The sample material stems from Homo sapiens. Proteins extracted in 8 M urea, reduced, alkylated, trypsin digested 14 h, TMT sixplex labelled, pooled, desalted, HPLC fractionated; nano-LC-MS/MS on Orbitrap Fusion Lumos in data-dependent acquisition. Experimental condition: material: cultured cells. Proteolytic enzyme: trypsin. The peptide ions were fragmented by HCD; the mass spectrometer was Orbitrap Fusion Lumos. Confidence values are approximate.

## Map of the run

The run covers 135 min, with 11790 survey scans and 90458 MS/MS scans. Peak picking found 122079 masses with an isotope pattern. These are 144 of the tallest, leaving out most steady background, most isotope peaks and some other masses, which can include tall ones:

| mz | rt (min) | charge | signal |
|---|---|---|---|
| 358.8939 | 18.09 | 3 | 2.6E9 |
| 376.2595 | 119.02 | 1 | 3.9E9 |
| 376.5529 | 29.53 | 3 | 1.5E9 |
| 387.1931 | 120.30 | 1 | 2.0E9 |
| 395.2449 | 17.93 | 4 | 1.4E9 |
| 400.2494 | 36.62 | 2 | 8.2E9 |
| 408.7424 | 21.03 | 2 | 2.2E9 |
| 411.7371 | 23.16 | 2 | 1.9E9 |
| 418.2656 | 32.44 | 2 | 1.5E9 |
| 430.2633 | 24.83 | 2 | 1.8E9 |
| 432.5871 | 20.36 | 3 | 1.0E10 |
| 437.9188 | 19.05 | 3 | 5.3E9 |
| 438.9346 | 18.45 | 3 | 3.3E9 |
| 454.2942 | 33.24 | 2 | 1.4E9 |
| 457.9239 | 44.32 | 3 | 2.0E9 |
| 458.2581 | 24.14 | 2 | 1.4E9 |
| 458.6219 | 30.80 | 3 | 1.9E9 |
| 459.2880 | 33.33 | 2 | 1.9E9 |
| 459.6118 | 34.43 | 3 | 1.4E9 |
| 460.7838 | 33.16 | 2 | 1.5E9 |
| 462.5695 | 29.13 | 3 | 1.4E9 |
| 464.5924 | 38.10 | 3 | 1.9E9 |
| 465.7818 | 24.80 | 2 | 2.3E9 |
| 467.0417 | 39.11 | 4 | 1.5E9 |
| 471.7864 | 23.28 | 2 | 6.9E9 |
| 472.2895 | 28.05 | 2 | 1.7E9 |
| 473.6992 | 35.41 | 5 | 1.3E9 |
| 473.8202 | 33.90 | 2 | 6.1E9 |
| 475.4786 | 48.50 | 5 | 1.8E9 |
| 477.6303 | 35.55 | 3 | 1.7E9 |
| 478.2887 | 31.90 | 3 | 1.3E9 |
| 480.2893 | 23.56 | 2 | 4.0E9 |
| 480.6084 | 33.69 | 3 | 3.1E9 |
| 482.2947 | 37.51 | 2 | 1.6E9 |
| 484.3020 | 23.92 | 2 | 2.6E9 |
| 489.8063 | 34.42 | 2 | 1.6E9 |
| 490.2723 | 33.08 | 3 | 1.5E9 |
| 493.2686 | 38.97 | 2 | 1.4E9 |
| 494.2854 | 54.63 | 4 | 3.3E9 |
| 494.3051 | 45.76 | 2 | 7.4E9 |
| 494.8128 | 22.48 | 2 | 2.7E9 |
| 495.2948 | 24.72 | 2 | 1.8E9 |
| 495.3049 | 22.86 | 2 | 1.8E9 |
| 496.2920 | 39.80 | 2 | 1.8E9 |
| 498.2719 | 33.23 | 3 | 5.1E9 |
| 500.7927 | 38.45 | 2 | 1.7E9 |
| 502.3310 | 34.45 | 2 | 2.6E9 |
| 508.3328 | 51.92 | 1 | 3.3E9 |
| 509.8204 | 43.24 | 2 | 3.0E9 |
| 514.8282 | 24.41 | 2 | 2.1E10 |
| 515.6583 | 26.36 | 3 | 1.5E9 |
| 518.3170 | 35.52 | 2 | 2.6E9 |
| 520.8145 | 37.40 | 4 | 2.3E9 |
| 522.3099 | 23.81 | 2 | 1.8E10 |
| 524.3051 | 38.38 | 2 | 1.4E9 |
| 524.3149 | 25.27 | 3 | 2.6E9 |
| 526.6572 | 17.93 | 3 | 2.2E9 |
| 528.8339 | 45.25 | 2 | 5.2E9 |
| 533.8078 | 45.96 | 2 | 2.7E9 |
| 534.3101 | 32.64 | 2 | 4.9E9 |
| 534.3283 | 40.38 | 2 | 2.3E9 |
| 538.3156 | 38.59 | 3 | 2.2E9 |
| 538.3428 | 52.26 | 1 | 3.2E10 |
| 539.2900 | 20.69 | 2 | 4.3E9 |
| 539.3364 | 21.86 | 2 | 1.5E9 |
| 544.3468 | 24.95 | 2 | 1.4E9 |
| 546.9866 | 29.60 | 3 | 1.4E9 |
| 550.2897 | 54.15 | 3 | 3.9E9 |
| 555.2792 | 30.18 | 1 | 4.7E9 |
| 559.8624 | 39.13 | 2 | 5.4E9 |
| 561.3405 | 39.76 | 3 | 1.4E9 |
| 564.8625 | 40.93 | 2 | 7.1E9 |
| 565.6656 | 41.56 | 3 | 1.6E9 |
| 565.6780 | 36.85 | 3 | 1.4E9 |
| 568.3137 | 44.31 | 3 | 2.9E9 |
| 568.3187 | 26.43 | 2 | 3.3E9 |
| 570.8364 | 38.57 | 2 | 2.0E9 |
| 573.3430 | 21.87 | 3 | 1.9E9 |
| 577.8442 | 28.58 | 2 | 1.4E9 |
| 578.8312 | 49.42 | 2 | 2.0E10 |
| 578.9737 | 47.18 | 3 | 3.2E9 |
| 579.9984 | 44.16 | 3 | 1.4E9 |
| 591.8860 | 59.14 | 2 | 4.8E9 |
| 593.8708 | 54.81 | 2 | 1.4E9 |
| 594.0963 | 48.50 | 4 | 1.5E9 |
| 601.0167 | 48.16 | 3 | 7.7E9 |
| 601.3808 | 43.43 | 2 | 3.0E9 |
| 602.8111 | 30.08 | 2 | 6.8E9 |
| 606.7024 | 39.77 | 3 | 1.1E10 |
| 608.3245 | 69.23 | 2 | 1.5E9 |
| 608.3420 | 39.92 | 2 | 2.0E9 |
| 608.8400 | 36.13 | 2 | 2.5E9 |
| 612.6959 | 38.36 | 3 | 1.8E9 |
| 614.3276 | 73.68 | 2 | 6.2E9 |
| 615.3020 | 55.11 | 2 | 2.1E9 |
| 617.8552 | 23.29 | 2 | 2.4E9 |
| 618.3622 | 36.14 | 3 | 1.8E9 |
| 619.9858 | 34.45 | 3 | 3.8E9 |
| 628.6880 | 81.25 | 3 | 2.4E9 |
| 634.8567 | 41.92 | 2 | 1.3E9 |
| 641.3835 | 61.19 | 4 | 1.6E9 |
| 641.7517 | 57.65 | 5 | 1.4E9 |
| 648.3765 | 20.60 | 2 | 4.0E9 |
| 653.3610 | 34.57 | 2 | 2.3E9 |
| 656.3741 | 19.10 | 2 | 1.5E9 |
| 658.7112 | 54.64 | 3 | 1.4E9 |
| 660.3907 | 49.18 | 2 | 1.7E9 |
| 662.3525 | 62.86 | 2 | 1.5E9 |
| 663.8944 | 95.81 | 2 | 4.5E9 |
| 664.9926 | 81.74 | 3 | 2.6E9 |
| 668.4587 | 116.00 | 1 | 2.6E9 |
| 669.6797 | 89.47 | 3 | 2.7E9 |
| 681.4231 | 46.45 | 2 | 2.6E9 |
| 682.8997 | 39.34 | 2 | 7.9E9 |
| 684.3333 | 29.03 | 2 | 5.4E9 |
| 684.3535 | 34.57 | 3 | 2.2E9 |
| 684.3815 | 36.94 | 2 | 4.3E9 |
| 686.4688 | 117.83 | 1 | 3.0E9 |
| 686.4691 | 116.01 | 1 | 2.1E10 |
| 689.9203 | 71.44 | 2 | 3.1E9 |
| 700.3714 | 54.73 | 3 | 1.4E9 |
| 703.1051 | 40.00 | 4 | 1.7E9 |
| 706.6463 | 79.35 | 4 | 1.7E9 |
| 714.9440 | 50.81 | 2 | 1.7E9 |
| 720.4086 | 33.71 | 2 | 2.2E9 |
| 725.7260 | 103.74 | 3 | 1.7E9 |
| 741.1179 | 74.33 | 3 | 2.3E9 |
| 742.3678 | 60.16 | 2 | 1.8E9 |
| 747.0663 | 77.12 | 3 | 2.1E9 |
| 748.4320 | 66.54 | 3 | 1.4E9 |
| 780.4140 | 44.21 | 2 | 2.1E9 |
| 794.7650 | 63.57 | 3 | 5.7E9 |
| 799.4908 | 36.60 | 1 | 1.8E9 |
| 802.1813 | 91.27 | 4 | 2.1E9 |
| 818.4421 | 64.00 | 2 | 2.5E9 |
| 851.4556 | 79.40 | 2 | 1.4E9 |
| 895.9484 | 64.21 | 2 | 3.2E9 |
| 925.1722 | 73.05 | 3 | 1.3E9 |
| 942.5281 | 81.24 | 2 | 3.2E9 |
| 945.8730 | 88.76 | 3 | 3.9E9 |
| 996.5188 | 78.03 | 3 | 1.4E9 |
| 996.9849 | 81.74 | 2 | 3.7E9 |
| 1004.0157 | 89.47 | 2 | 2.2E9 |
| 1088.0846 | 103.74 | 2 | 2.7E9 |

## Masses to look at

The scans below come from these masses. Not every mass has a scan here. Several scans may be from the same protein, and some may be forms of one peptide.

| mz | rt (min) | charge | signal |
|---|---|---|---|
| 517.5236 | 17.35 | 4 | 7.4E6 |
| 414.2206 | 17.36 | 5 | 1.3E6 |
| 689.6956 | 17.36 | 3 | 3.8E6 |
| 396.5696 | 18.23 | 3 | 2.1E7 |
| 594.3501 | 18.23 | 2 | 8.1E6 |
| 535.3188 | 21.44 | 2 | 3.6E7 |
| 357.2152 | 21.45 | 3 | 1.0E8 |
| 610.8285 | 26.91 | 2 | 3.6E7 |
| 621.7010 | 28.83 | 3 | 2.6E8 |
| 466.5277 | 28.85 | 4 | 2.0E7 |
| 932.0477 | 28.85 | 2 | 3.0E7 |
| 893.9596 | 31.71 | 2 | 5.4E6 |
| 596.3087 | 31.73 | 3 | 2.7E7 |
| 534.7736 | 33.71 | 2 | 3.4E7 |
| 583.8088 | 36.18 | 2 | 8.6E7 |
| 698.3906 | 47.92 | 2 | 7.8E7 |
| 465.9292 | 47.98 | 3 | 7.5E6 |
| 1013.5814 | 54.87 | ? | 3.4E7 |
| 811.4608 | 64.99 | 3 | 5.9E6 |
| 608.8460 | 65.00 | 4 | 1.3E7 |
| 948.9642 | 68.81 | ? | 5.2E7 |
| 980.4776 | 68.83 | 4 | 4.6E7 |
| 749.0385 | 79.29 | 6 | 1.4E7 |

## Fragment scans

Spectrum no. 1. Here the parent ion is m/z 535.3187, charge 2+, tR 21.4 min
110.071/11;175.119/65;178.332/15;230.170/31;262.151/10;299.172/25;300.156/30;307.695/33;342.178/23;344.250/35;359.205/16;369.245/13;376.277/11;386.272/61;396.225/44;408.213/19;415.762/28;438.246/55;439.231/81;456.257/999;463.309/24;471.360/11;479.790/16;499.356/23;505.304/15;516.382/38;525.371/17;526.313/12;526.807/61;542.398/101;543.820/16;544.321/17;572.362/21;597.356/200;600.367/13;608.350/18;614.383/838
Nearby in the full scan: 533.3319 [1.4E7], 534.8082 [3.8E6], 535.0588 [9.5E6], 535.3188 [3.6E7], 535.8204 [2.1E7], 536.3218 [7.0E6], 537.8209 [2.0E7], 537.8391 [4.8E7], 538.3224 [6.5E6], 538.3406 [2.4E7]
Top candidate: [+229.1629]-RLDPPSR
ID confidence: firm
Protein: Cell division cycle and apoptosis regulator protein 1 (CCAR1, Q8IX12)
Assigned peaks: 175.12 [y1+] | 230.17 [cleaved tag] | 262.15 [y2+] | 342.18 [y3-NH3+] | 359.21 [y3+] | 386.27 [b1+] | 438.25 [y4-H2O+] | 439.23 [y4-NH3+] | 456.26 [y4+] | 471.36 [a2+] | 499.36 [b2+] | 526.31 [prec-H2O++] | 526.81 [prec-NH3++] | 597.36 [b3-NH3+] | 614.38 [b3+]

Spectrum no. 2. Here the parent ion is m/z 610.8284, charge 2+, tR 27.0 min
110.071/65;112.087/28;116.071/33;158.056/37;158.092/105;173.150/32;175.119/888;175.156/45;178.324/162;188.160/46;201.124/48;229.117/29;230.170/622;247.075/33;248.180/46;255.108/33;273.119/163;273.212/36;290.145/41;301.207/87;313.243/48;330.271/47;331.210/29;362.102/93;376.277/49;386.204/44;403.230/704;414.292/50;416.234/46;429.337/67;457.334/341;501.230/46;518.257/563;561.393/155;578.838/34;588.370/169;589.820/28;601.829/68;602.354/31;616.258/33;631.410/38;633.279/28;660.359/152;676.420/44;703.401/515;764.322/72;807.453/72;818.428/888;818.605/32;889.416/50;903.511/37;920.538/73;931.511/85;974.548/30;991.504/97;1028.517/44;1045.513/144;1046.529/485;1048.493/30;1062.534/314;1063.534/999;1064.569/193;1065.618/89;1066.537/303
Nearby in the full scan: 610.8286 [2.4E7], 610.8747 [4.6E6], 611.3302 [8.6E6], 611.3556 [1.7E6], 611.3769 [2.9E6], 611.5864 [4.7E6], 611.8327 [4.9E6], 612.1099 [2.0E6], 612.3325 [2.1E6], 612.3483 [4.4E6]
Top candidate: K[+229.1629]VMDDLDR
ID confidence: tentative
Other candidates: [+229.1629]-KVMDDLDR (tentative)
Protein: Alanine--tRNA ligase, cytoplasmic (AARS1, P49588)
Assigned peaks (first sequence): 112.09 [R-NH3 immonium] | 158.09 [y1-NH3+] | 175.12 [y1+] | 201.12 [int. DL-CO] | 229.12 [int. DL] | 230.17 [cleaved tag] | 247.08 [int. MD] | 273.12 [y2-NH3+] | 290.15 [y2+] | 330.27 [a1+] | 362.10 [int. MDD] | 386.20 [y3-NH3+] | 403.23 [y3+] | 429.34 [a2+] | 457.33 [b2+] | 501.23 [y4-NH3+] | 518.26 [y4+] | 588.37 [b3+] | 601.83 [prec-H2O++] | 616.26 [y5-NH3+] | 633.28 [y5+] | 703.40 [b4+] | 764.32 [y6+] | 818.43 [b5+] | 903.51 [a6+] | 931.51 [b6+] | 1028.52 [b7-H2O+] | 1046.53 [b7+]

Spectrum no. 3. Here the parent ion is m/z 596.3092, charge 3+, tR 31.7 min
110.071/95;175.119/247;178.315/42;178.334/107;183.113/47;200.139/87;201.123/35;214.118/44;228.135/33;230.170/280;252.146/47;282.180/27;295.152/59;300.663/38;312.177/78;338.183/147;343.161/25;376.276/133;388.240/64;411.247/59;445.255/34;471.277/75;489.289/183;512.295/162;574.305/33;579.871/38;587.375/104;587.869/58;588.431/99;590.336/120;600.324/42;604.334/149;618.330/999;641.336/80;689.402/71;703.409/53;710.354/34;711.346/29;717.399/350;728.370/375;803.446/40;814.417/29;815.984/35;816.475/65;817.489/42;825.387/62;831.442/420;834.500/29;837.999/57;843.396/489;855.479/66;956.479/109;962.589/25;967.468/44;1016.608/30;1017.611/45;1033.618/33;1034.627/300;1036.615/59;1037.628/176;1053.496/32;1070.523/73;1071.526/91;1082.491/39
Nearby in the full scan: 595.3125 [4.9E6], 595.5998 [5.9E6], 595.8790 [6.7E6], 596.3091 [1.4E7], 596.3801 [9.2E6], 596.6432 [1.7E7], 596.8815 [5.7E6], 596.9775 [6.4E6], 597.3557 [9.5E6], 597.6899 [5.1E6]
Top candidate: [+229.1629]-GTTEVNIDSETVHR
ID confidence: firm
Protein: Biorientation of chromosomes in cell division protein 1-like 1 (BOD1L1, Q8NFC6)
Assigned peaks: 110.07 [H immonium] | 175.12 [y1+] | 183.11 [int. TV-H2O] | 200.14 [int. NI-CO] | 201.12 [int. TV] | 214.12 [int. VN] | 228.14 [int. NI] | 230.17 [cleaved tag] | 295.15 [y2-NH3+] | 312.18 [y2+] | 338.18 [int. TVH] | 343.16 [int. EVN] | 388.24 [b2+] | 411.25 [y3+] | 471.28 [b3-H2O+] | 489.29 [b3+] | 512.30 [y4+] | 590.34 [a4+] | 600.32 [b4-H2O+] | 618.33 [b4+] | 641.34 [y5+] | 689.40 [a5+] | 710.35 [y6-H2O+] | 711.35 [y6-NH3+] | 717.40 [b5+] | 728.37 [y6+] | 803.45 [a6+] | 814.42 [b6-NH3+] | 825.39 [y7-H2O+] | 831.44 [b6+] | 843.40 [y7+] | 956.48 [y8+] | 1053.50 [y9-NH3+] | 1070.52 [y9+] | 1071.53 [y9+ isotope]

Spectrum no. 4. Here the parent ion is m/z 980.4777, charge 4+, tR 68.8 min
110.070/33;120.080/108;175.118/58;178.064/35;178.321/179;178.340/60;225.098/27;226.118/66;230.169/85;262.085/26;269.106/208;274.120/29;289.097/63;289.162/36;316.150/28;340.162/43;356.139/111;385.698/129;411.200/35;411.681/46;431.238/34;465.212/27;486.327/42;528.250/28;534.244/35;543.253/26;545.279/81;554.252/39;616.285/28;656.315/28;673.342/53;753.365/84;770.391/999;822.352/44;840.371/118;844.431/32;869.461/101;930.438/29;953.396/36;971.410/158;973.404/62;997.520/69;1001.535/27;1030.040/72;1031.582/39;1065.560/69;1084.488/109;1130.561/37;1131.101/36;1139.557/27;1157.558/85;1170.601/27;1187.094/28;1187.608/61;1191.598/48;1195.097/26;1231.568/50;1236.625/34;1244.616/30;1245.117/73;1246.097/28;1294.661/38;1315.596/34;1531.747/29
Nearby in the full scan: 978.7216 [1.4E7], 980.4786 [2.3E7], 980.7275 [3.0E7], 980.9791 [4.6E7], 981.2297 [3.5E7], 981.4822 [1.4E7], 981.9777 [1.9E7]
Top candidate: MHSPQTSAMLFTVDNEAGK[+229.1629]ITC[+57.0215]LC[+57.0215]QVPQNAANR
ID confidence: firm
Protein: Alanine--tRNA ligase, cytoplasmic (AARS1, P49588)
Assigned peaks: 110.07 [H immonium] | 120.08 [F immonium] | 175.12 [y1+] | 225.10 [int. HS] | 226.12 [int. PQ] | 230.17 [cleaved tag] | 262.09 [int. TC[+57.0215]] | 269.11 [b2+] | 274.12 [int. C[+57.0215]L] | 289.10 [int. C[+57.0215]Q] | 289.16 [y2+] | 316.15 [int. TVD] | 340.16 [int. PQN] | 356.14 [b3+] | 385.70 [y7++] | 411.20 [int. PQNA] | 411.68 [b8-H2O++] | 431.24 [y4+] | 486.33 [int. AGK[+229.1629]] | 528.25 [y5-NH3+] | 534.24 [b10-NH3++] | 545.28 [y5+] | 616.29 [b11++] | 656.32 [y6-NH3+] | 673.34 [y6+] | 753.37 [y7-NH3+] | 770.39 [y7+] | 822.35 [b8-H2O+] | 840.37 [b8+] | 869.46 [y8+] | 953.40 [b9-H2O+] | 971.41 [b9+] | 997.52 [y9+] | 1001.54 [y15++] | 1030.04 [y16++] | 1065.56 [y17++] | 1084.49 [b10+] | 1157.56 [y10+] | 1187.09 [y19++] | 1231.57 [b11+] | 1236.63 [b21-NH3++] | 1244.62 [y20++] | 1245.12 [b21++] | 1315.60 [b12-NH3+] | 1531.75 [y25-NH3++]

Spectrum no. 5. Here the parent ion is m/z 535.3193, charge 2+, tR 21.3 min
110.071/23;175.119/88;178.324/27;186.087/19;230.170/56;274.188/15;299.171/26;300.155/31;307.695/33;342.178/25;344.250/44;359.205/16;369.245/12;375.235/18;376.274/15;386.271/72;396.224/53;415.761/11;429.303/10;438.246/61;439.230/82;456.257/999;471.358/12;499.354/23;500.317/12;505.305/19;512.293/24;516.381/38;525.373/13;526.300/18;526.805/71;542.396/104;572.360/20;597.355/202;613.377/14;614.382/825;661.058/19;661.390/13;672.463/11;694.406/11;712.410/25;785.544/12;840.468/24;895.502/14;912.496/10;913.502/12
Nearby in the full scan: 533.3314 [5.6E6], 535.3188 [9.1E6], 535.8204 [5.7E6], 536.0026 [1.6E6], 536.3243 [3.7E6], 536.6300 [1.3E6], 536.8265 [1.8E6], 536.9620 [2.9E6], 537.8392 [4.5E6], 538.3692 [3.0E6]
Same precursor as scan 1 and at about the same time. Recurring here: that scan's b1+, b2+, b3+, y1+, y3+ and y4+.
Top candidate: [+229.1629]-RLDPPSR
ID confidence: good
Protein: Cell division cycle and apoptosis regulator protein 1 (CCAR1, Q8IX12)
Assigned peaks: 175.12 [y1+] | 230.17 [cleaved tag] | 342.18 [y3-NH3+] | 359.21 [y3+] | 386.27 [b1+] | 438.25 [y4-H2O+] | 439.23 [y4-NH3+] | 456.26 [y4+] | 471.36 [a2+] | 499.35 [b2+] | 526.81 [prec-NH3++] | 597.36 [b3-NH3+] | 614.38 [b3+] | 694.41 [b4-NH3+]

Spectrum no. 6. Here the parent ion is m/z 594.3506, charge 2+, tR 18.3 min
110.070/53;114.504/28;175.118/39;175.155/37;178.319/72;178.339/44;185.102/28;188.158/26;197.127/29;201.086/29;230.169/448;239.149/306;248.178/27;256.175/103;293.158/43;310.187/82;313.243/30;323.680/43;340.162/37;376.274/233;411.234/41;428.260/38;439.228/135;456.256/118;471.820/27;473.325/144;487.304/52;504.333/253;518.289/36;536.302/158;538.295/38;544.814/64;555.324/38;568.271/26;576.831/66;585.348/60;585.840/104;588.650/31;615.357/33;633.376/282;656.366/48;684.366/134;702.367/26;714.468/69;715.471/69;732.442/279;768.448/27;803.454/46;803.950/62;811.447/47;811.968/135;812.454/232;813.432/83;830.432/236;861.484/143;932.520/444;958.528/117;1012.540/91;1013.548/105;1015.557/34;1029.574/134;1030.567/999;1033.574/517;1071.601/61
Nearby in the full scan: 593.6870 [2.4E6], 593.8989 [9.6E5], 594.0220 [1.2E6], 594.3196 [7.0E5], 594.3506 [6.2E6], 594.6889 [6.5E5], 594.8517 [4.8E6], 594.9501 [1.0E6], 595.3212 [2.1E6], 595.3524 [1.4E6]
Top candidate: VRAEVEQK[+229.1629]
ID confidence: firm
Protein: Cell division cycle and apoptosis regulator protein 1 (CCAR1, Q8IX12)
Assigned peaks: 201.09 [int. AE] | 230.17 [cleaved tag] | 239.15 [b2-NH3+] | 256.18 [b2+] | 310.19 [b3-NH3+] | 376.27 [y1+] | 428.26 [a4+] | 439.23 [b4-NH3+] | 456.26 [b4+] | 487.30 [y2-NH3+] | 504.33 [y2+] | 536.30 [y7-NH3++] | 538.30 [b5-NH3+] | 544.81 [y7++] | 555.32 [b5+] | 585.35 [prec-H2O++] | 585.84 [prec-NH3++] | 615.36 [y3-H2O+] | 633.38 [y3+] | 656.37 [a6+] | 684.37 [b6+] | 732.44 [y4+] | 861.48 [y5+] | 932.52 [y6+] | 1071.60 [y7-NH3+]

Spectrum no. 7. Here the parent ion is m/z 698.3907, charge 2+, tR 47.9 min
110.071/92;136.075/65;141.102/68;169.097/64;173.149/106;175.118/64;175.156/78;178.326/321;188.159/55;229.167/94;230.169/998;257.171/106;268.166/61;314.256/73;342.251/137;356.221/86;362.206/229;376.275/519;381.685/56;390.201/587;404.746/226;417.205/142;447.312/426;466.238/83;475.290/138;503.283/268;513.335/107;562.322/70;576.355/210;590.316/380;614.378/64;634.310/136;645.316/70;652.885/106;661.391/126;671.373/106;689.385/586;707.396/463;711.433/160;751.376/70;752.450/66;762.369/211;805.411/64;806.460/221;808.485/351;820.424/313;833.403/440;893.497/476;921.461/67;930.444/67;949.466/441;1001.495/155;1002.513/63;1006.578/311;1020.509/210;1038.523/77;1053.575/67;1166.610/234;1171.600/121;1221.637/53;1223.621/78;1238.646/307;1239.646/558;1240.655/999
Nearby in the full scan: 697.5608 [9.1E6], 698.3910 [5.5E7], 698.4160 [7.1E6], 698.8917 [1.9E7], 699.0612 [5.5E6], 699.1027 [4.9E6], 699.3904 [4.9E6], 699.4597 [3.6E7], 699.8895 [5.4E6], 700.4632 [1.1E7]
Top candidate: [+229.1629]-C[+57.0215]LSVMEAK[+229.1629]
ID confidence: firm
Protein: Alanine--tRNA ligase, cytoplasmic (AARS1, P49588)
Assigned peaks: 230.17 [cleaved tag] | 362.21 [a1+] | 376.28 [y1+] | 390.20 [b1+] | 447.31 [y2+] | 475.29 [a2+] | 503.28 [b2+] | 562.32 [a3+] | 576.36 [y3+] | 590.32 [b3+] | 661.39 [a4+] | 671.37 [b4-H2O+] | 689.39 [b4+] | 707.40 [y4+] | 806.46 [y5+] | 820.42 [b5+] | 893.50 [y6+] | 949.47 [b6+] | 1006.58 [y7+] | 1020.51 [b7+]

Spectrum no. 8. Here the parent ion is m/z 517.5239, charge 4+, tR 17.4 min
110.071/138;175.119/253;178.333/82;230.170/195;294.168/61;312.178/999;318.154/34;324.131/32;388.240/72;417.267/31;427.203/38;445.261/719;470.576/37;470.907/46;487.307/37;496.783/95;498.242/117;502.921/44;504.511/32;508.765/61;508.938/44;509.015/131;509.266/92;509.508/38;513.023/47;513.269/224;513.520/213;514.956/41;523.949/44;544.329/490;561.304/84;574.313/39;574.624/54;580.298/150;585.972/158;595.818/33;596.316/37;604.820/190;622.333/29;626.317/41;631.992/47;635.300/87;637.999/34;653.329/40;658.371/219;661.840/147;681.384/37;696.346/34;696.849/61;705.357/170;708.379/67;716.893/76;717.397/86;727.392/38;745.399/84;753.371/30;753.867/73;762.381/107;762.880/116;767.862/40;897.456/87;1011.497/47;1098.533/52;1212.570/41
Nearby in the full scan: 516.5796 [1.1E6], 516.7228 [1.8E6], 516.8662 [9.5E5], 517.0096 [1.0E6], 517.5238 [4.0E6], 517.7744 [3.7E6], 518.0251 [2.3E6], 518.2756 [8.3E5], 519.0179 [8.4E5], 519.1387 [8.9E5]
Top candidate: [+229.1629]-GTGVNSNSEK[+229.1629]HADHR
ID confidence: firm
Protein: Biorientation of chromosomes in cell division protein 1-like 1 (BOD1L1, Q8NFC6)
Assigned peaks: 110.07 [H immonium] | 175.12 [y1+] | 230.17 [cleaved tag] | 294.17 [y2-H2O+] | 312.18 [y2+] | 318.15 [y5++] | 324.13 [int. HAD] | 388.24 [b2+] | 417.27 [a3+] | 427.20 [y3+] | 445.26 [b3+] | 470.58 [y10+++] | 470.91 [y10+++ isotope] | 487.31 [int. EK[+229.1629]] | 496.78 [y6++] | 498.24 [y4+] | 513.02 [prec-H2O++++] | 513.27 [prec-NH3++++] | 513.52 [prec-NH3++++ isotope] | 523.95 [b11+++] | 544.33 [b4+] | 561.30 [y7++] | 585.97 [b13+++] | 595.82 [y8-H2O++] | 596.32 [y8-H2O++ isotope] | 604.82 [y8++] | 635.30 [y5+] | 653.33 [y9-NH3++] | 658.37 [b5+] | 661.84 [y9++] | 681.38 [int. K[+229.1629]HAD] | 696.35 [y10-H2O++] | 696.85 [y10-NH3++] | 705.36 [y10++] | 708.38 [b10-NH3++] | 716.89 [b10++] | 717.40 [b10++ isotope] | 727.39 [b6-H2O+] | 745.40 [b6+] | 753.37 [y11-H2O++] | 753.87 [y11-NH3++] | 762.38 [y11++] | 762.88 [y11++ isotope]

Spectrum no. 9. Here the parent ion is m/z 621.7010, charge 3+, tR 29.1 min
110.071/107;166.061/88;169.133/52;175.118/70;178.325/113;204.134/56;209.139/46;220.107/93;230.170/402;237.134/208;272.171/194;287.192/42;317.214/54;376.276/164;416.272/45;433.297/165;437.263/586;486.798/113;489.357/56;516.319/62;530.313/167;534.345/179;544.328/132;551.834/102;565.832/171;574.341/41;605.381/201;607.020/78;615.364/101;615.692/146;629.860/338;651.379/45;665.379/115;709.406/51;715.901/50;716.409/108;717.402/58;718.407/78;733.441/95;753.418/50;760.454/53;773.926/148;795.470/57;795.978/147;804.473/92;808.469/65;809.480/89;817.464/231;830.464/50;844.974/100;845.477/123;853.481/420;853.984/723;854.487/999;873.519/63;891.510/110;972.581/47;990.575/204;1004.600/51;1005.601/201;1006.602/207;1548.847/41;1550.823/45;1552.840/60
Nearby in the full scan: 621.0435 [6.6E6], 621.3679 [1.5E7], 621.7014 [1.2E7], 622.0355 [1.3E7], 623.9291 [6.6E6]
Top candidate: [+229.1629]-GGGK[+229.1629]DVSAQATGK[+229.1629]
ID confidence: firm
Protein: Alanine--tRNA ligase, cytoplasmic (AARS1, P49588)
Assigned peaks: 230.17 [cleaved tag] | 287.19 [b1+] | 376.28 [y1+] | 416.27 [y2-NH3+] | 433.30 [y2+] | 437.26 [b5++] | 486.80 [b6++] | 530.31 [b7++] | 534.35 [y3+] | 565.83 [b8++] | 605.38 [y4+] | 615.69 [prec-H2O+++] | 629.86 [b9++] | 665.38 [b10++] | 715.90 [b11++] | 716.41 [y5-NH3+] | 733.44 [y5+] | 804.47 [y6+] | 873.52 [b5+] | 891.51 [y7+] | 972.58 [b6+] | 990.58 [y8+]

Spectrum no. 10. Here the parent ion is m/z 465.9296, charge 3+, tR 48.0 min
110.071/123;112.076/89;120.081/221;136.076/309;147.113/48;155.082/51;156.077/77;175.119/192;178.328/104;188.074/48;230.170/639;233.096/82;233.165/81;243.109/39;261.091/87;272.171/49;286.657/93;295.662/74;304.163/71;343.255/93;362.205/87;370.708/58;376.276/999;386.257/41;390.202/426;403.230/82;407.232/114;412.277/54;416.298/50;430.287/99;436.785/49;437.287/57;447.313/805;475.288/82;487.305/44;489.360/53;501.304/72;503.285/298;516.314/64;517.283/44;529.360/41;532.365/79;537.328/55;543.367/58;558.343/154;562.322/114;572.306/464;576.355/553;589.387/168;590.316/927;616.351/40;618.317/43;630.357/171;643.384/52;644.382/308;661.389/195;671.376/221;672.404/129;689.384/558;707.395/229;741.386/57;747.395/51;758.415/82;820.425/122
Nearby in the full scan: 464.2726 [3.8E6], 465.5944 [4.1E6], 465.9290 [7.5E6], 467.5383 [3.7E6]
The same neutral mass as scan 7, at another charge and at about the same time. The peaks in common include scan 7's b2+, b3+, b4+, b5+, y1+, y2+, y3+ and y4+.
Top candidate: [+229.1629]-C[+57.0215]LSVMEAK[+229.1629]
ID confidence: firm
Protein: Alanine--tRNA ligase, cytoplasmic (AARS1, P49588)
Assigned peaks: 230.17 [cleaved tag] | 233.10 [int. ME-CO] | 261.09 [int. ME] | 362.21 [a1+] | 376.28 [y1+] | 390.20 [b1+] | 430.29 [y2-NH3+] | 447.31 [y2+] | 475.29 [a2+] | 503.29 [b2+] | 558.34 [y3-H2O+] | 562.32 [a3+] | 572.31 [b3-H2O+] | 576.36 [y3+] | 590.32 [b3+] | 661.39 [a4+] | 671.38 [b4-H2O+] | 689.38 [b4+] | 707.40 [y4+] | 820.43 [b5+]

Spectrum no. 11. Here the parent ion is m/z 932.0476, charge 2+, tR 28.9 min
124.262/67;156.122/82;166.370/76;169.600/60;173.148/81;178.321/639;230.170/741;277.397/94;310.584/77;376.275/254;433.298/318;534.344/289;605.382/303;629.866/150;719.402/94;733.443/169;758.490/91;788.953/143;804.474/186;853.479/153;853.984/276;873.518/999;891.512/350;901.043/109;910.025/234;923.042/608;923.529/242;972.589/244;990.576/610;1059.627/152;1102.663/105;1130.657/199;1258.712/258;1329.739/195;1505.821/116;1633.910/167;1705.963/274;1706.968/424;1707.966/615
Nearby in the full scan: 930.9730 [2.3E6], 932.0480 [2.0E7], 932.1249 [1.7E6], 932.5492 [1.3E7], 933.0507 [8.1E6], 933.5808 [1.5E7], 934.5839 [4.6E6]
The same neutral mass as scan 9, at another charge and at about the same time. The peaks in common include that scan's y1+, y2+, y3+, y4+, y5+, y6+, y7+ and y8+.
Top candidate: [+229.1629]-GGGK[+229.1629]DVSAQATGK[+229.1629]
ID confidence: firm
Protein: Alanine--tRNA ligase, cytoplasmic (AARS1, P49588)
Assigned peaks: 230.17 [cleaved tag] | 376.28 [y1+] | 433.30 [y2+] | 534.34 [y3+] | 605.38 [y4+] | 629.87 [b9++] | 733.44 [y5+] | 758.49 [b4+] | 788.95 [y12++] | 804.47 [y6+] | 873.52 [b5+] | 891.51 [y7+] | 923.04 [prec-H2O++] | 923.53 [prec-NH3++] | 972.59 [b6+] | 990.58 [y8+] | 1059.63 [b7+] | 1102.66 [a8+] | 1130.66 [b8+] | 1258.71 [b9+] | 1329.74 [b10+]

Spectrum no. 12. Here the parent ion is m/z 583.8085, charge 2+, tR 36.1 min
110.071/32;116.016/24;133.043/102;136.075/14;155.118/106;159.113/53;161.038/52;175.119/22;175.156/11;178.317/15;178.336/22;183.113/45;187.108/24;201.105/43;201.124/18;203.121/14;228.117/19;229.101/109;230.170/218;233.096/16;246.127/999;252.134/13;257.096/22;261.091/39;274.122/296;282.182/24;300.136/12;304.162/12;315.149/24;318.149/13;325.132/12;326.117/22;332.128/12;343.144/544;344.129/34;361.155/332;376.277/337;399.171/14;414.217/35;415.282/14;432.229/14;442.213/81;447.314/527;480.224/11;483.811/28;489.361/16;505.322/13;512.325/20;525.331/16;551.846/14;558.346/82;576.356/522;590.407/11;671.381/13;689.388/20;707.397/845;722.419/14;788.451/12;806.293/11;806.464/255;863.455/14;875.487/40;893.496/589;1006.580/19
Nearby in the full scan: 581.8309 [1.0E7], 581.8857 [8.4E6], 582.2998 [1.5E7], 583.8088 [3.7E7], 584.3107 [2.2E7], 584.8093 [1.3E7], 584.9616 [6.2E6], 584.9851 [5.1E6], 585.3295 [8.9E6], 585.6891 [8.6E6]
Against scan 7, the neutral mass is about 229.16 Da lighter. Recurring here: scan 7's y1+, y2+, y3+, y4+, y5+, y6+ and y7+. Shifted by that mass: that scan's b2+ to 274.12, b3+ to 361.16.
Top candidate: C[+57.0215]LSVMEAK[+229.1629]
ID confidence: firm
Protein: Alanine--tRNA ligase, cytoplasmic (AARS1, P49588)
Assigned peaks: 133.04 [a1+] | 159.11 [int. SV-CO] | 183.11 [int. LS-H2O] | 187.11 [int. SV] | 201.12 [int. LS] | 230.17 [cleaved tag] | 233.10 [int. ME-CO] | 246.13 [a2+] | 261.09 [int. ME] | 274.12 [b2+] | 300.14 [int. SVM-H2O] | 318.15 [int. SVM] | 332.13 [int. MEA] | 343.14 [b3-H2O+] | 361.16 [b3+] | 376.28 [y1+] | 442.21 [b4-H2O+] | 447.31 [y2+] | 558.35 [y3-H2O+] | 576.36 [y3+] | 689.39 [y4-H2O+] | 707.40 [y4+] | 788.45 [y5-H2O+] | 806.46 [y5+] | 875.49 [y6-H2O+] | 893.50 [y6+] | 1006.58 [y7+]

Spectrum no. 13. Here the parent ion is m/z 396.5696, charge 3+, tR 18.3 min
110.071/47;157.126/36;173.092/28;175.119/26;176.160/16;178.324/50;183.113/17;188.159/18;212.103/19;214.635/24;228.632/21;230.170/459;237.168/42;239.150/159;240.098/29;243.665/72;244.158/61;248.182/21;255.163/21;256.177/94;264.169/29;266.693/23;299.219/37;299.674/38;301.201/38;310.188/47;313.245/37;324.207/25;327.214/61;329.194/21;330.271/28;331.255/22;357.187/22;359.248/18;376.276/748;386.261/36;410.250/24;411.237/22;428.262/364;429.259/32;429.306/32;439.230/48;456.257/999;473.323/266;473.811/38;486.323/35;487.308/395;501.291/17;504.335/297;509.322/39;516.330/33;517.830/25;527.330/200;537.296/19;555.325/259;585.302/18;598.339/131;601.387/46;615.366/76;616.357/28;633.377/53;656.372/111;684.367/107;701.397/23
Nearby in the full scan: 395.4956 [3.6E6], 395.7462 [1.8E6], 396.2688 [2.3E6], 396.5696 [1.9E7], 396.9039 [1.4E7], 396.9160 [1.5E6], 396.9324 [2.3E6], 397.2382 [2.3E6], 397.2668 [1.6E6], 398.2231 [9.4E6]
Same neutral mass as scan 6, in a different charge state and at about the same time. Shared peaks include that scan's b2+, b4+, b5+, b6+, y1+, y2+ and y3+.
Top candidate: VRAEVEQK[+229.1629]
ID confidence: firm
Protein: Cell division cycle and apoptosis regulator protein 1 (CCAR1, Q8IX12)
Assigned peaks: 228.63 [b4++] | 230.17 [cleaved tag] | 239.15 [b2-NH3+] | 244.16 [y2-NH3++] | 256.18 [b2+] | 299.22 [a3+] | 310.19 [b3-NH3+] | 327.21 [b3+] | 357.19 [int. RAE] | 359.25 [y1-NH3+] | 376.28 [y1+] | 428.26 [a4+] | 439.23 [b4-NH3+] | 456.26 [b4+] | 486.32 [y2-H2O+] | 487.31 [y2-NH3+] | 504.34 [y2+] | 527.33 [a5+] | 555.33 [b5+] | 615.37 [y3-H2O+] | 616.36 [y3-NH3+] | 633.38 [y3+] | 656.37 [a6+] | 684.37 [b6+]

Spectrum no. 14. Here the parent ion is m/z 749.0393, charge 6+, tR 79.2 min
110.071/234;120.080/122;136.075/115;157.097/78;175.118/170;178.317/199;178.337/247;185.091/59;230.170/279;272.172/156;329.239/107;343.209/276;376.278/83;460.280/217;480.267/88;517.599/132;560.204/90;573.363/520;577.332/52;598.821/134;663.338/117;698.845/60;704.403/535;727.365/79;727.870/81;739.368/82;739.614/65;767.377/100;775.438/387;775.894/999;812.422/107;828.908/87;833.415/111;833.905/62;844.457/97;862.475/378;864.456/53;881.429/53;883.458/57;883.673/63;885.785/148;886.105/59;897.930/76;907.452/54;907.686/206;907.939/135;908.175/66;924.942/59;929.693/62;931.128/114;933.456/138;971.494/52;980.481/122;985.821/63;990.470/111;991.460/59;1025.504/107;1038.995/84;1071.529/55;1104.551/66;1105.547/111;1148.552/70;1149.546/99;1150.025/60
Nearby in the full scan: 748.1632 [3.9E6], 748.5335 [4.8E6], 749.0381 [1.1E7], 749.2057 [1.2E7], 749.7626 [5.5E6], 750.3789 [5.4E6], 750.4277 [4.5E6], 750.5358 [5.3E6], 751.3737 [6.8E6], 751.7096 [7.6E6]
Top candidate: [+229.1629]-VMLMASPSMEDLYHK[+229.1629]SC[+57.0215]ALAEDPQELRDGFQHPAR selected as M+1
ID confidence: firm
Protein: Cell division cycle and apoptosis regulator protein 1 (CCAR1, Q8IX12)
Assigned peaks: 110.07 [H immonium] | 120.08 [F immonium] | 136.08 [Y immonium] | 157.10 [int. SP-CO] | 175.12 [y1+] | 185.09 [int. SP] | 230.17 [cleaved tag] | 329.24 [b1+] | 343.21 [y3+] | 460.28 [b2+] | 480.27 [y4+] | 517.60 [y13+++] | 560.20 [int. PSMED] | 573.36 [b3+] | 598.82 [y10++] | 663.34 [y11++] | 704.40 [b4+] | 727.37 [y12++] | 727.87 [y12++ isotope] | 739.37 [int. PQELRD] | 767.38 [y13-NH3++] | 775.44 [b5+] | 775.89 [y13++] | 812.42 [y7+] | 833.42 [y14++] | 844.46 [b6-H2O+] | 862.48 [b6+] | 897.93 [y15++] | 924.94 [y16-NH3++] | 931.13 [y22+++] | 933.46 [y16++] | 1025.50 [y18++] | 1104.55 [y26+++]

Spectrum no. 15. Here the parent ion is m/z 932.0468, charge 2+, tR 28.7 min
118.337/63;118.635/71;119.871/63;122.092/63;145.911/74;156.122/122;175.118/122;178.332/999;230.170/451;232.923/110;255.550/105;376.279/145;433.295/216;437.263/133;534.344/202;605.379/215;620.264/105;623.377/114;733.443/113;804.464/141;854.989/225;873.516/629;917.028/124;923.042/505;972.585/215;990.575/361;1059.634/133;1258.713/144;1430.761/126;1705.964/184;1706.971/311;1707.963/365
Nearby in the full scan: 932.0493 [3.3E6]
The same precursor as scan 11 and at about the same time. Shared peaks include scan 11's b9+, y1+, y2+, y3+, y4+, y5+, y6+ and y8+.
Top candidate: [+229.1629]-GGGK[+229.1629]DVSAQATGK[+229.1629]
ID confidence: firm
Protein: Alanine--tRNA ligase, cytoplasmic (AARS1, P49588)
Assigned peaks: 230.17 [cleaved tag] | 376.28 [y1+] | 433.30 [y2+] | 534.34 [y3+] | 605.38 [y4+] | 733.44 [y5+] | 804.46 [y6+] | 873.52 [b5+] | 923.04 [prec-H2O++] | 972.59 [b6+] | 990.58 [y8+] | 1258.71 [b9+]

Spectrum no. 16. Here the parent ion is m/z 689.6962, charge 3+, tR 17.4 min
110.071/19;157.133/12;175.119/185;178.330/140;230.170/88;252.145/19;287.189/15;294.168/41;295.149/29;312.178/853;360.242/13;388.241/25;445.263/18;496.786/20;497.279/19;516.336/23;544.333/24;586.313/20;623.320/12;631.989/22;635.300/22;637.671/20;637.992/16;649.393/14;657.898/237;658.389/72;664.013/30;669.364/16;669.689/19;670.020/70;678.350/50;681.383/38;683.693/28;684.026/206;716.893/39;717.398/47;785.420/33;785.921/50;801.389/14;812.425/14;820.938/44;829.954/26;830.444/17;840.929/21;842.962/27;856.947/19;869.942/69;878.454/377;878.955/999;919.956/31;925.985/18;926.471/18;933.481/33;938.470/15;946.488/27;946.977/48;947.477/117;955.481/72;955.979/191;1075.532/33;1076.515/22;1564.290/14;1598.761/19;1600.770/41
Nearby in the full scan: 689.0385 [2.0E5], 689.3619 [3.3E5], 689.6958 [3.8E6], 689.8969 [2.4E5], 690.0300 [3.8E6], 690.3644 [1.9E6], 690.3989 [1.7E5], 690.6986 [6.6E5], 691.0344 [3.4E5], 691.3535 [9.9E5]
The same neutral mass as scan 8, in a different charge state and at about the same time. Recurring here: scan 8's b2+, b3+, b4+, b10++, y1+, y2+, y5+ and y6++.
Top candidate: [+229.1629]-GTGVNSNSEK[+229.1629]HADHR
ID confidence: firm
Protein: Biorientation of chromosomes in cell division protein 1-like 1 (BOD1L1, Q8NFC6)
Assigned peaks: 110.07 [H immonium] | 175.12 [y1+] | 230.17 [cleaved tag] | 287.19 [b1+] | 294.17 [y2-H2O+] | 295.15 [y2-NH3+] | 312.18 [y2+] | 360.24 [a2+] | 388.24 [b2+] | 445.26 [b3+] | 496.79 [y6++] | 516.34 [a4+] | 544.33 [b4+] | 635.30 [y5+] | 683.69 [prec-H2O+++] | 684.03 [prec-NH3+++] | 716.89 [b10++] | 717.40 [b10++ isotope] | 785.42 [b11++] | 785.92 [b11++ isotope] | 812.43 [b12-NH3++] | 820.94 [b12++] | 869.94 [b13-NH3++] | 878.45 [b13++] | 938.47 [b14-NH3++] | 946.49 [b8+] | 946.98 [b14++] | 1075.53 [b9+]

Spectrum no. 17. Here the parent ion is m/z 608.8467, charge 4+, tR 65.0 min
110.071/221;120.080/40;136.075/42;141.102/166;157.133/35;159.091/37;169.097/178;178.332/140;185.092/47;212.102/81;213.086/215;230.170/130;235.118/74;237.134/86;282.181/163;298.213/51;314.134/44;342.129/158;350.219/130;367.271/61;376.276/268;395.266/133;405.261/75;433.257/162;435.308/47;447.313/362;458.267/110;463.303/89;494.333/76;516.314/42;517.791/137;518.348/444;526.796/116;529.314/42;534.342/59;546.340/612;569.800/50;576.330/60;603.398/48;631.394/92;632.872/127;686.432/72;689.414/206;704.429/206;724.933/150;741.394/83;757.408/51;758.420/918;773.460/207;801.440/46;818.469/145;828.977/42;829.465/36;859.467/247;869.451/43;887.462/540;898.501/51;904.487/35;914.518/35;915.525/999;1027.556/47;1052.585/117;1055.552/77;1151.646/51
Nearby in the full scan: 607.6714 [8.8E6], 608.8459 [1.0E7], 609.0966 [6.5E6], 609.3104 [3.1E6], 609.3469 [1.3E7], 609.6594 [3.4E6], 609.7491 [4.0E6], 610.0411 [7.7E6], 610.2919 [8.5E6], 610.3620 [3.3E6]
Top candidate: RYILPDEPAIIVHPNWAAK[+229.1629]
ID confidence: firm
Protein: Cell division cycle and apoptosis regulator protein 1 (CCAR1, Q8IX12)
Assigned peaks: 110.07 [H immonium] | 136.08 [Y immonium] | 141.10 [int. PA-CO] | 159.09 [W immonium] | 169.10 [int. PA] | 185.09 [int. PD-CO] | 212.10 [int. PN] | 213.09 [int. PD] | 230.17 [cleaved tag] | 235.12 [int. HP] | 237.13 [int. VH] | 282.18 [int. PAI] | 298.21 [int. AII] | 342.13 [int. PDE] | 350.22 [int. IVH] | 376.28 [y1+] | 395.27 [int. PAII] | 405.26 [a3+] | 433.26 [b3+] | 447.31 [y2+] | 458.27 [y6++] | 463.30 [int. IIVH] | 494.33 [int. PAIIV] | 518.35 [y3+] | 526.80 [y7++] | 529.31 [b4-NH3+] | 546.34 [b4+] | 576.33 [y8++] | 631.39 [int. PAIIVH] | 632.87 [y9++] | 689.41 [y10++] | 704.43 [y4+] | 724.93 [y11++] | 741.39 [b6-NH3+] | 758.42 [b6+] | 773.46 [y12++] | 801.44 [y5-NH3+] | 818.47 [y5+] | 828.98 [y13-H2O++] | 829.47 [y13-NH3++] | 859.47 [a7+] | 869.45 [b7-H2O+] | 887.46 [b7+] | 898.50 [y6-NH3+] | 915.53 [y6+] | 1027.56 [a9+] | 1052.59 [y7+] | 1055.55 [b9+] | 1151.65 [y8+]

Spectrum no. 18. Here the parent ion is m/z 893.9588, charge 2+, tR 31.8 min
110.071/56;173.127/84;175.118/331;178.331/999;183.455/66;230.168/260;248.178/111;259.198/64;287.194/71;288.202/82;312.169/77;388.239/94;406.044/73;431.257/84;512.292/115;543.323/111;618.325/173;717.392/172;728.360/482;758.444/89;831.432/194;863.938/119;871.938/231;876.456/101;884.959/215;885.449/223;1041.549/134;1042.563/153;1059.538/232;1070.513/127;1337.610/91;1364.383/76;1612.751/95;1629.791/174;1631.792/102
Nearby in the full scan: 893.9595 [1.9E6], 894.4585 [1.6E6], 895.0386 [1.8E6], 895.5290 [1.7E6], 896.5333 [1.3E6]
Same neutral mass as scan 3, in a different charge state and at about the same time. Shared peaks include that scan's b2+, b4+, b5+, b6+, y1+, y4+, y6+ and y9+.
Top candidate: [+229.1629]-GTTEVNIDSETVHR
ID confidence: firm
Protein: Biorientation of chromosomes in cell division protein 1-like 1 (BOD1L1, Q8NFC6)
Assigned peaks: 110.07 [H immonium] | 175.12 [y1+] | 230.17 [cleaved tag] | 259.20 [a1+] | 287.19 [b1+] | 388.24 [b2+] | 512.29 [y4+] | 618.33 [b4+] | 717.39 [b5+] | 728.36 [y6+] | 831.43 [b6+] | 884.96 [prec-H2O++] | 885.45 [prec-NH3++] | 1041.55 [b8-H2O+] | 1059.54 [b8+] | 1070.51 [y9+]

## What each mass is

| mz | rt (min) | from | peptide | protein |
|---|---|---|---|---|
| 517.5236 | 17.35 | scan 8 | [+229.1629]-GTGVNSNSEK[+229.1629]HADHR | BOD1L1 |
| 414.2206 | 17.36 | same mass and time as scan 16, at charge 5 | [+229.1629]-GTGVNSNSEK[+229.1629]HADHR | BOD1L1 |
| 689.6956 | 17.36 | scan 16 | [+229.1629]-GTGVNSNSEK[+229.1629]HADHR | BOD1L1 |
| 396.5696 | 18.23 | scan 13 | VRAEVEQK[+229.1629] | CCAR1 |
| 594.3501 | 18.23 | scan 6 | VRAEVEQK[+229.1629] | CCAR1 |
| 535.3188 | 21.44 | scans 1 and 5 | [+229.1629]-RLDPPSR | CCAR1 |
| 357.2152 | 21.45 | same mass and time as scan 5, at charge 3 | [+229.1629]-RLDPPSR | CCAR1 |
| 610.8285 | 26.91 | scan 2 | K[+229.1629]VMDDLDR (site uncertain) | AARS1 |
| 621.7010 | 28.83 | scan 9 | [+229.1629]-GGGK[+229.1629]DVSAQATGK[+229.1629] | AARS1 |
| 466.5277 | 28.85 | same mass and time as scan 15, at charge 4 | [+229.1629]-GGGK[+229.1629]DVSAQATGK[+229.1629] | AARS1 |
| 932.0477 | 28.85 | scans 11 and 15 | [+229.1629]-GGGK[+229.1629]DVSAQATGK[+229.1629] | AARS1 |
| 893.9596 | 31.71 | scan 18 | [+229.1629]-GTTEVNIDSETVHR | BOD1L1 |
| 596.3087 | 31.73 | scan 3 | [+229.1629]-GTTEVNIDSETVHR | BOD1L1 |
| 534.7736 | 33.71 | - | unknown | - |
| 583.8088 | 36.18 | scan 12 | C[+57.0215]LSVMEAK[+229.1629] | AARS1 |
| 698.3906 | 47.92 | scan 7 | [+229.1629]-C[+57.0215]LSVMEAK[+229.1629] | AARS1 |
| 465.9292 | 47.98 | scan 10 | [+229.1629]-C[+57.0215]LSVMEAK[+229.1629] | AARS1 |
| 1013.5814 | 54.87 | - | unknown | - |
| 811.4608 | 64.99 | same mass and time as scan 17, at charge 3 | RYILPDEPAIIVHPNWAAK[+229.1629] | CCAR1 |
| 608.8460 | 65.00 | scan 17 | RYILPDEPAIIVHPNWAAK[+229.1629] | CCAR1 |
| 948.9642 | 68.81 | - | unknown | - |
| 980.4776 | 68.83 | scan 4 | MHSPQTSAMLFTVDNEAGK[+229.1629]ITC[+57.0215]LC[+57.0215]QVPQNAANR | AARS1 |
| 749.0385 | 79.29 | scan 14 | [+229.1629]-VMLMASPSMEDLYHK[+229.1629]SC[+57.0215]ALAEDPQELRDGFQHPAR selected as M+1 | CCAR1 |

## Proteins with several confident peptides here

- Scans 1, 5, 6, 13, 14 and 17: 4 peptides of Cell division cycle and apoptosis regulator protein 1 (CCAR1, Q8IX12). These scans cover residues 294-300, 449-483, 720-738 and 1047-1054 of its 1150 residues.
- Scans 2, 4, 7, 9, 10, 11, 12 and 15: 4 peptides of Alanine--tRNA ligase, cytoplasmic (AARS1, P49588). These scans cover residues 773-780, 824-831, 880-912 and 931-943 of its 968 residues.
- Scans 3, 8, 16 and 18: 2 peptides of Biorientation of chromosomes in cell division protein 1-like 1 (BOD1L1, Q8NFC6). These scans cover residues 1186-1200 and 1227-1240 of its 3051 residues.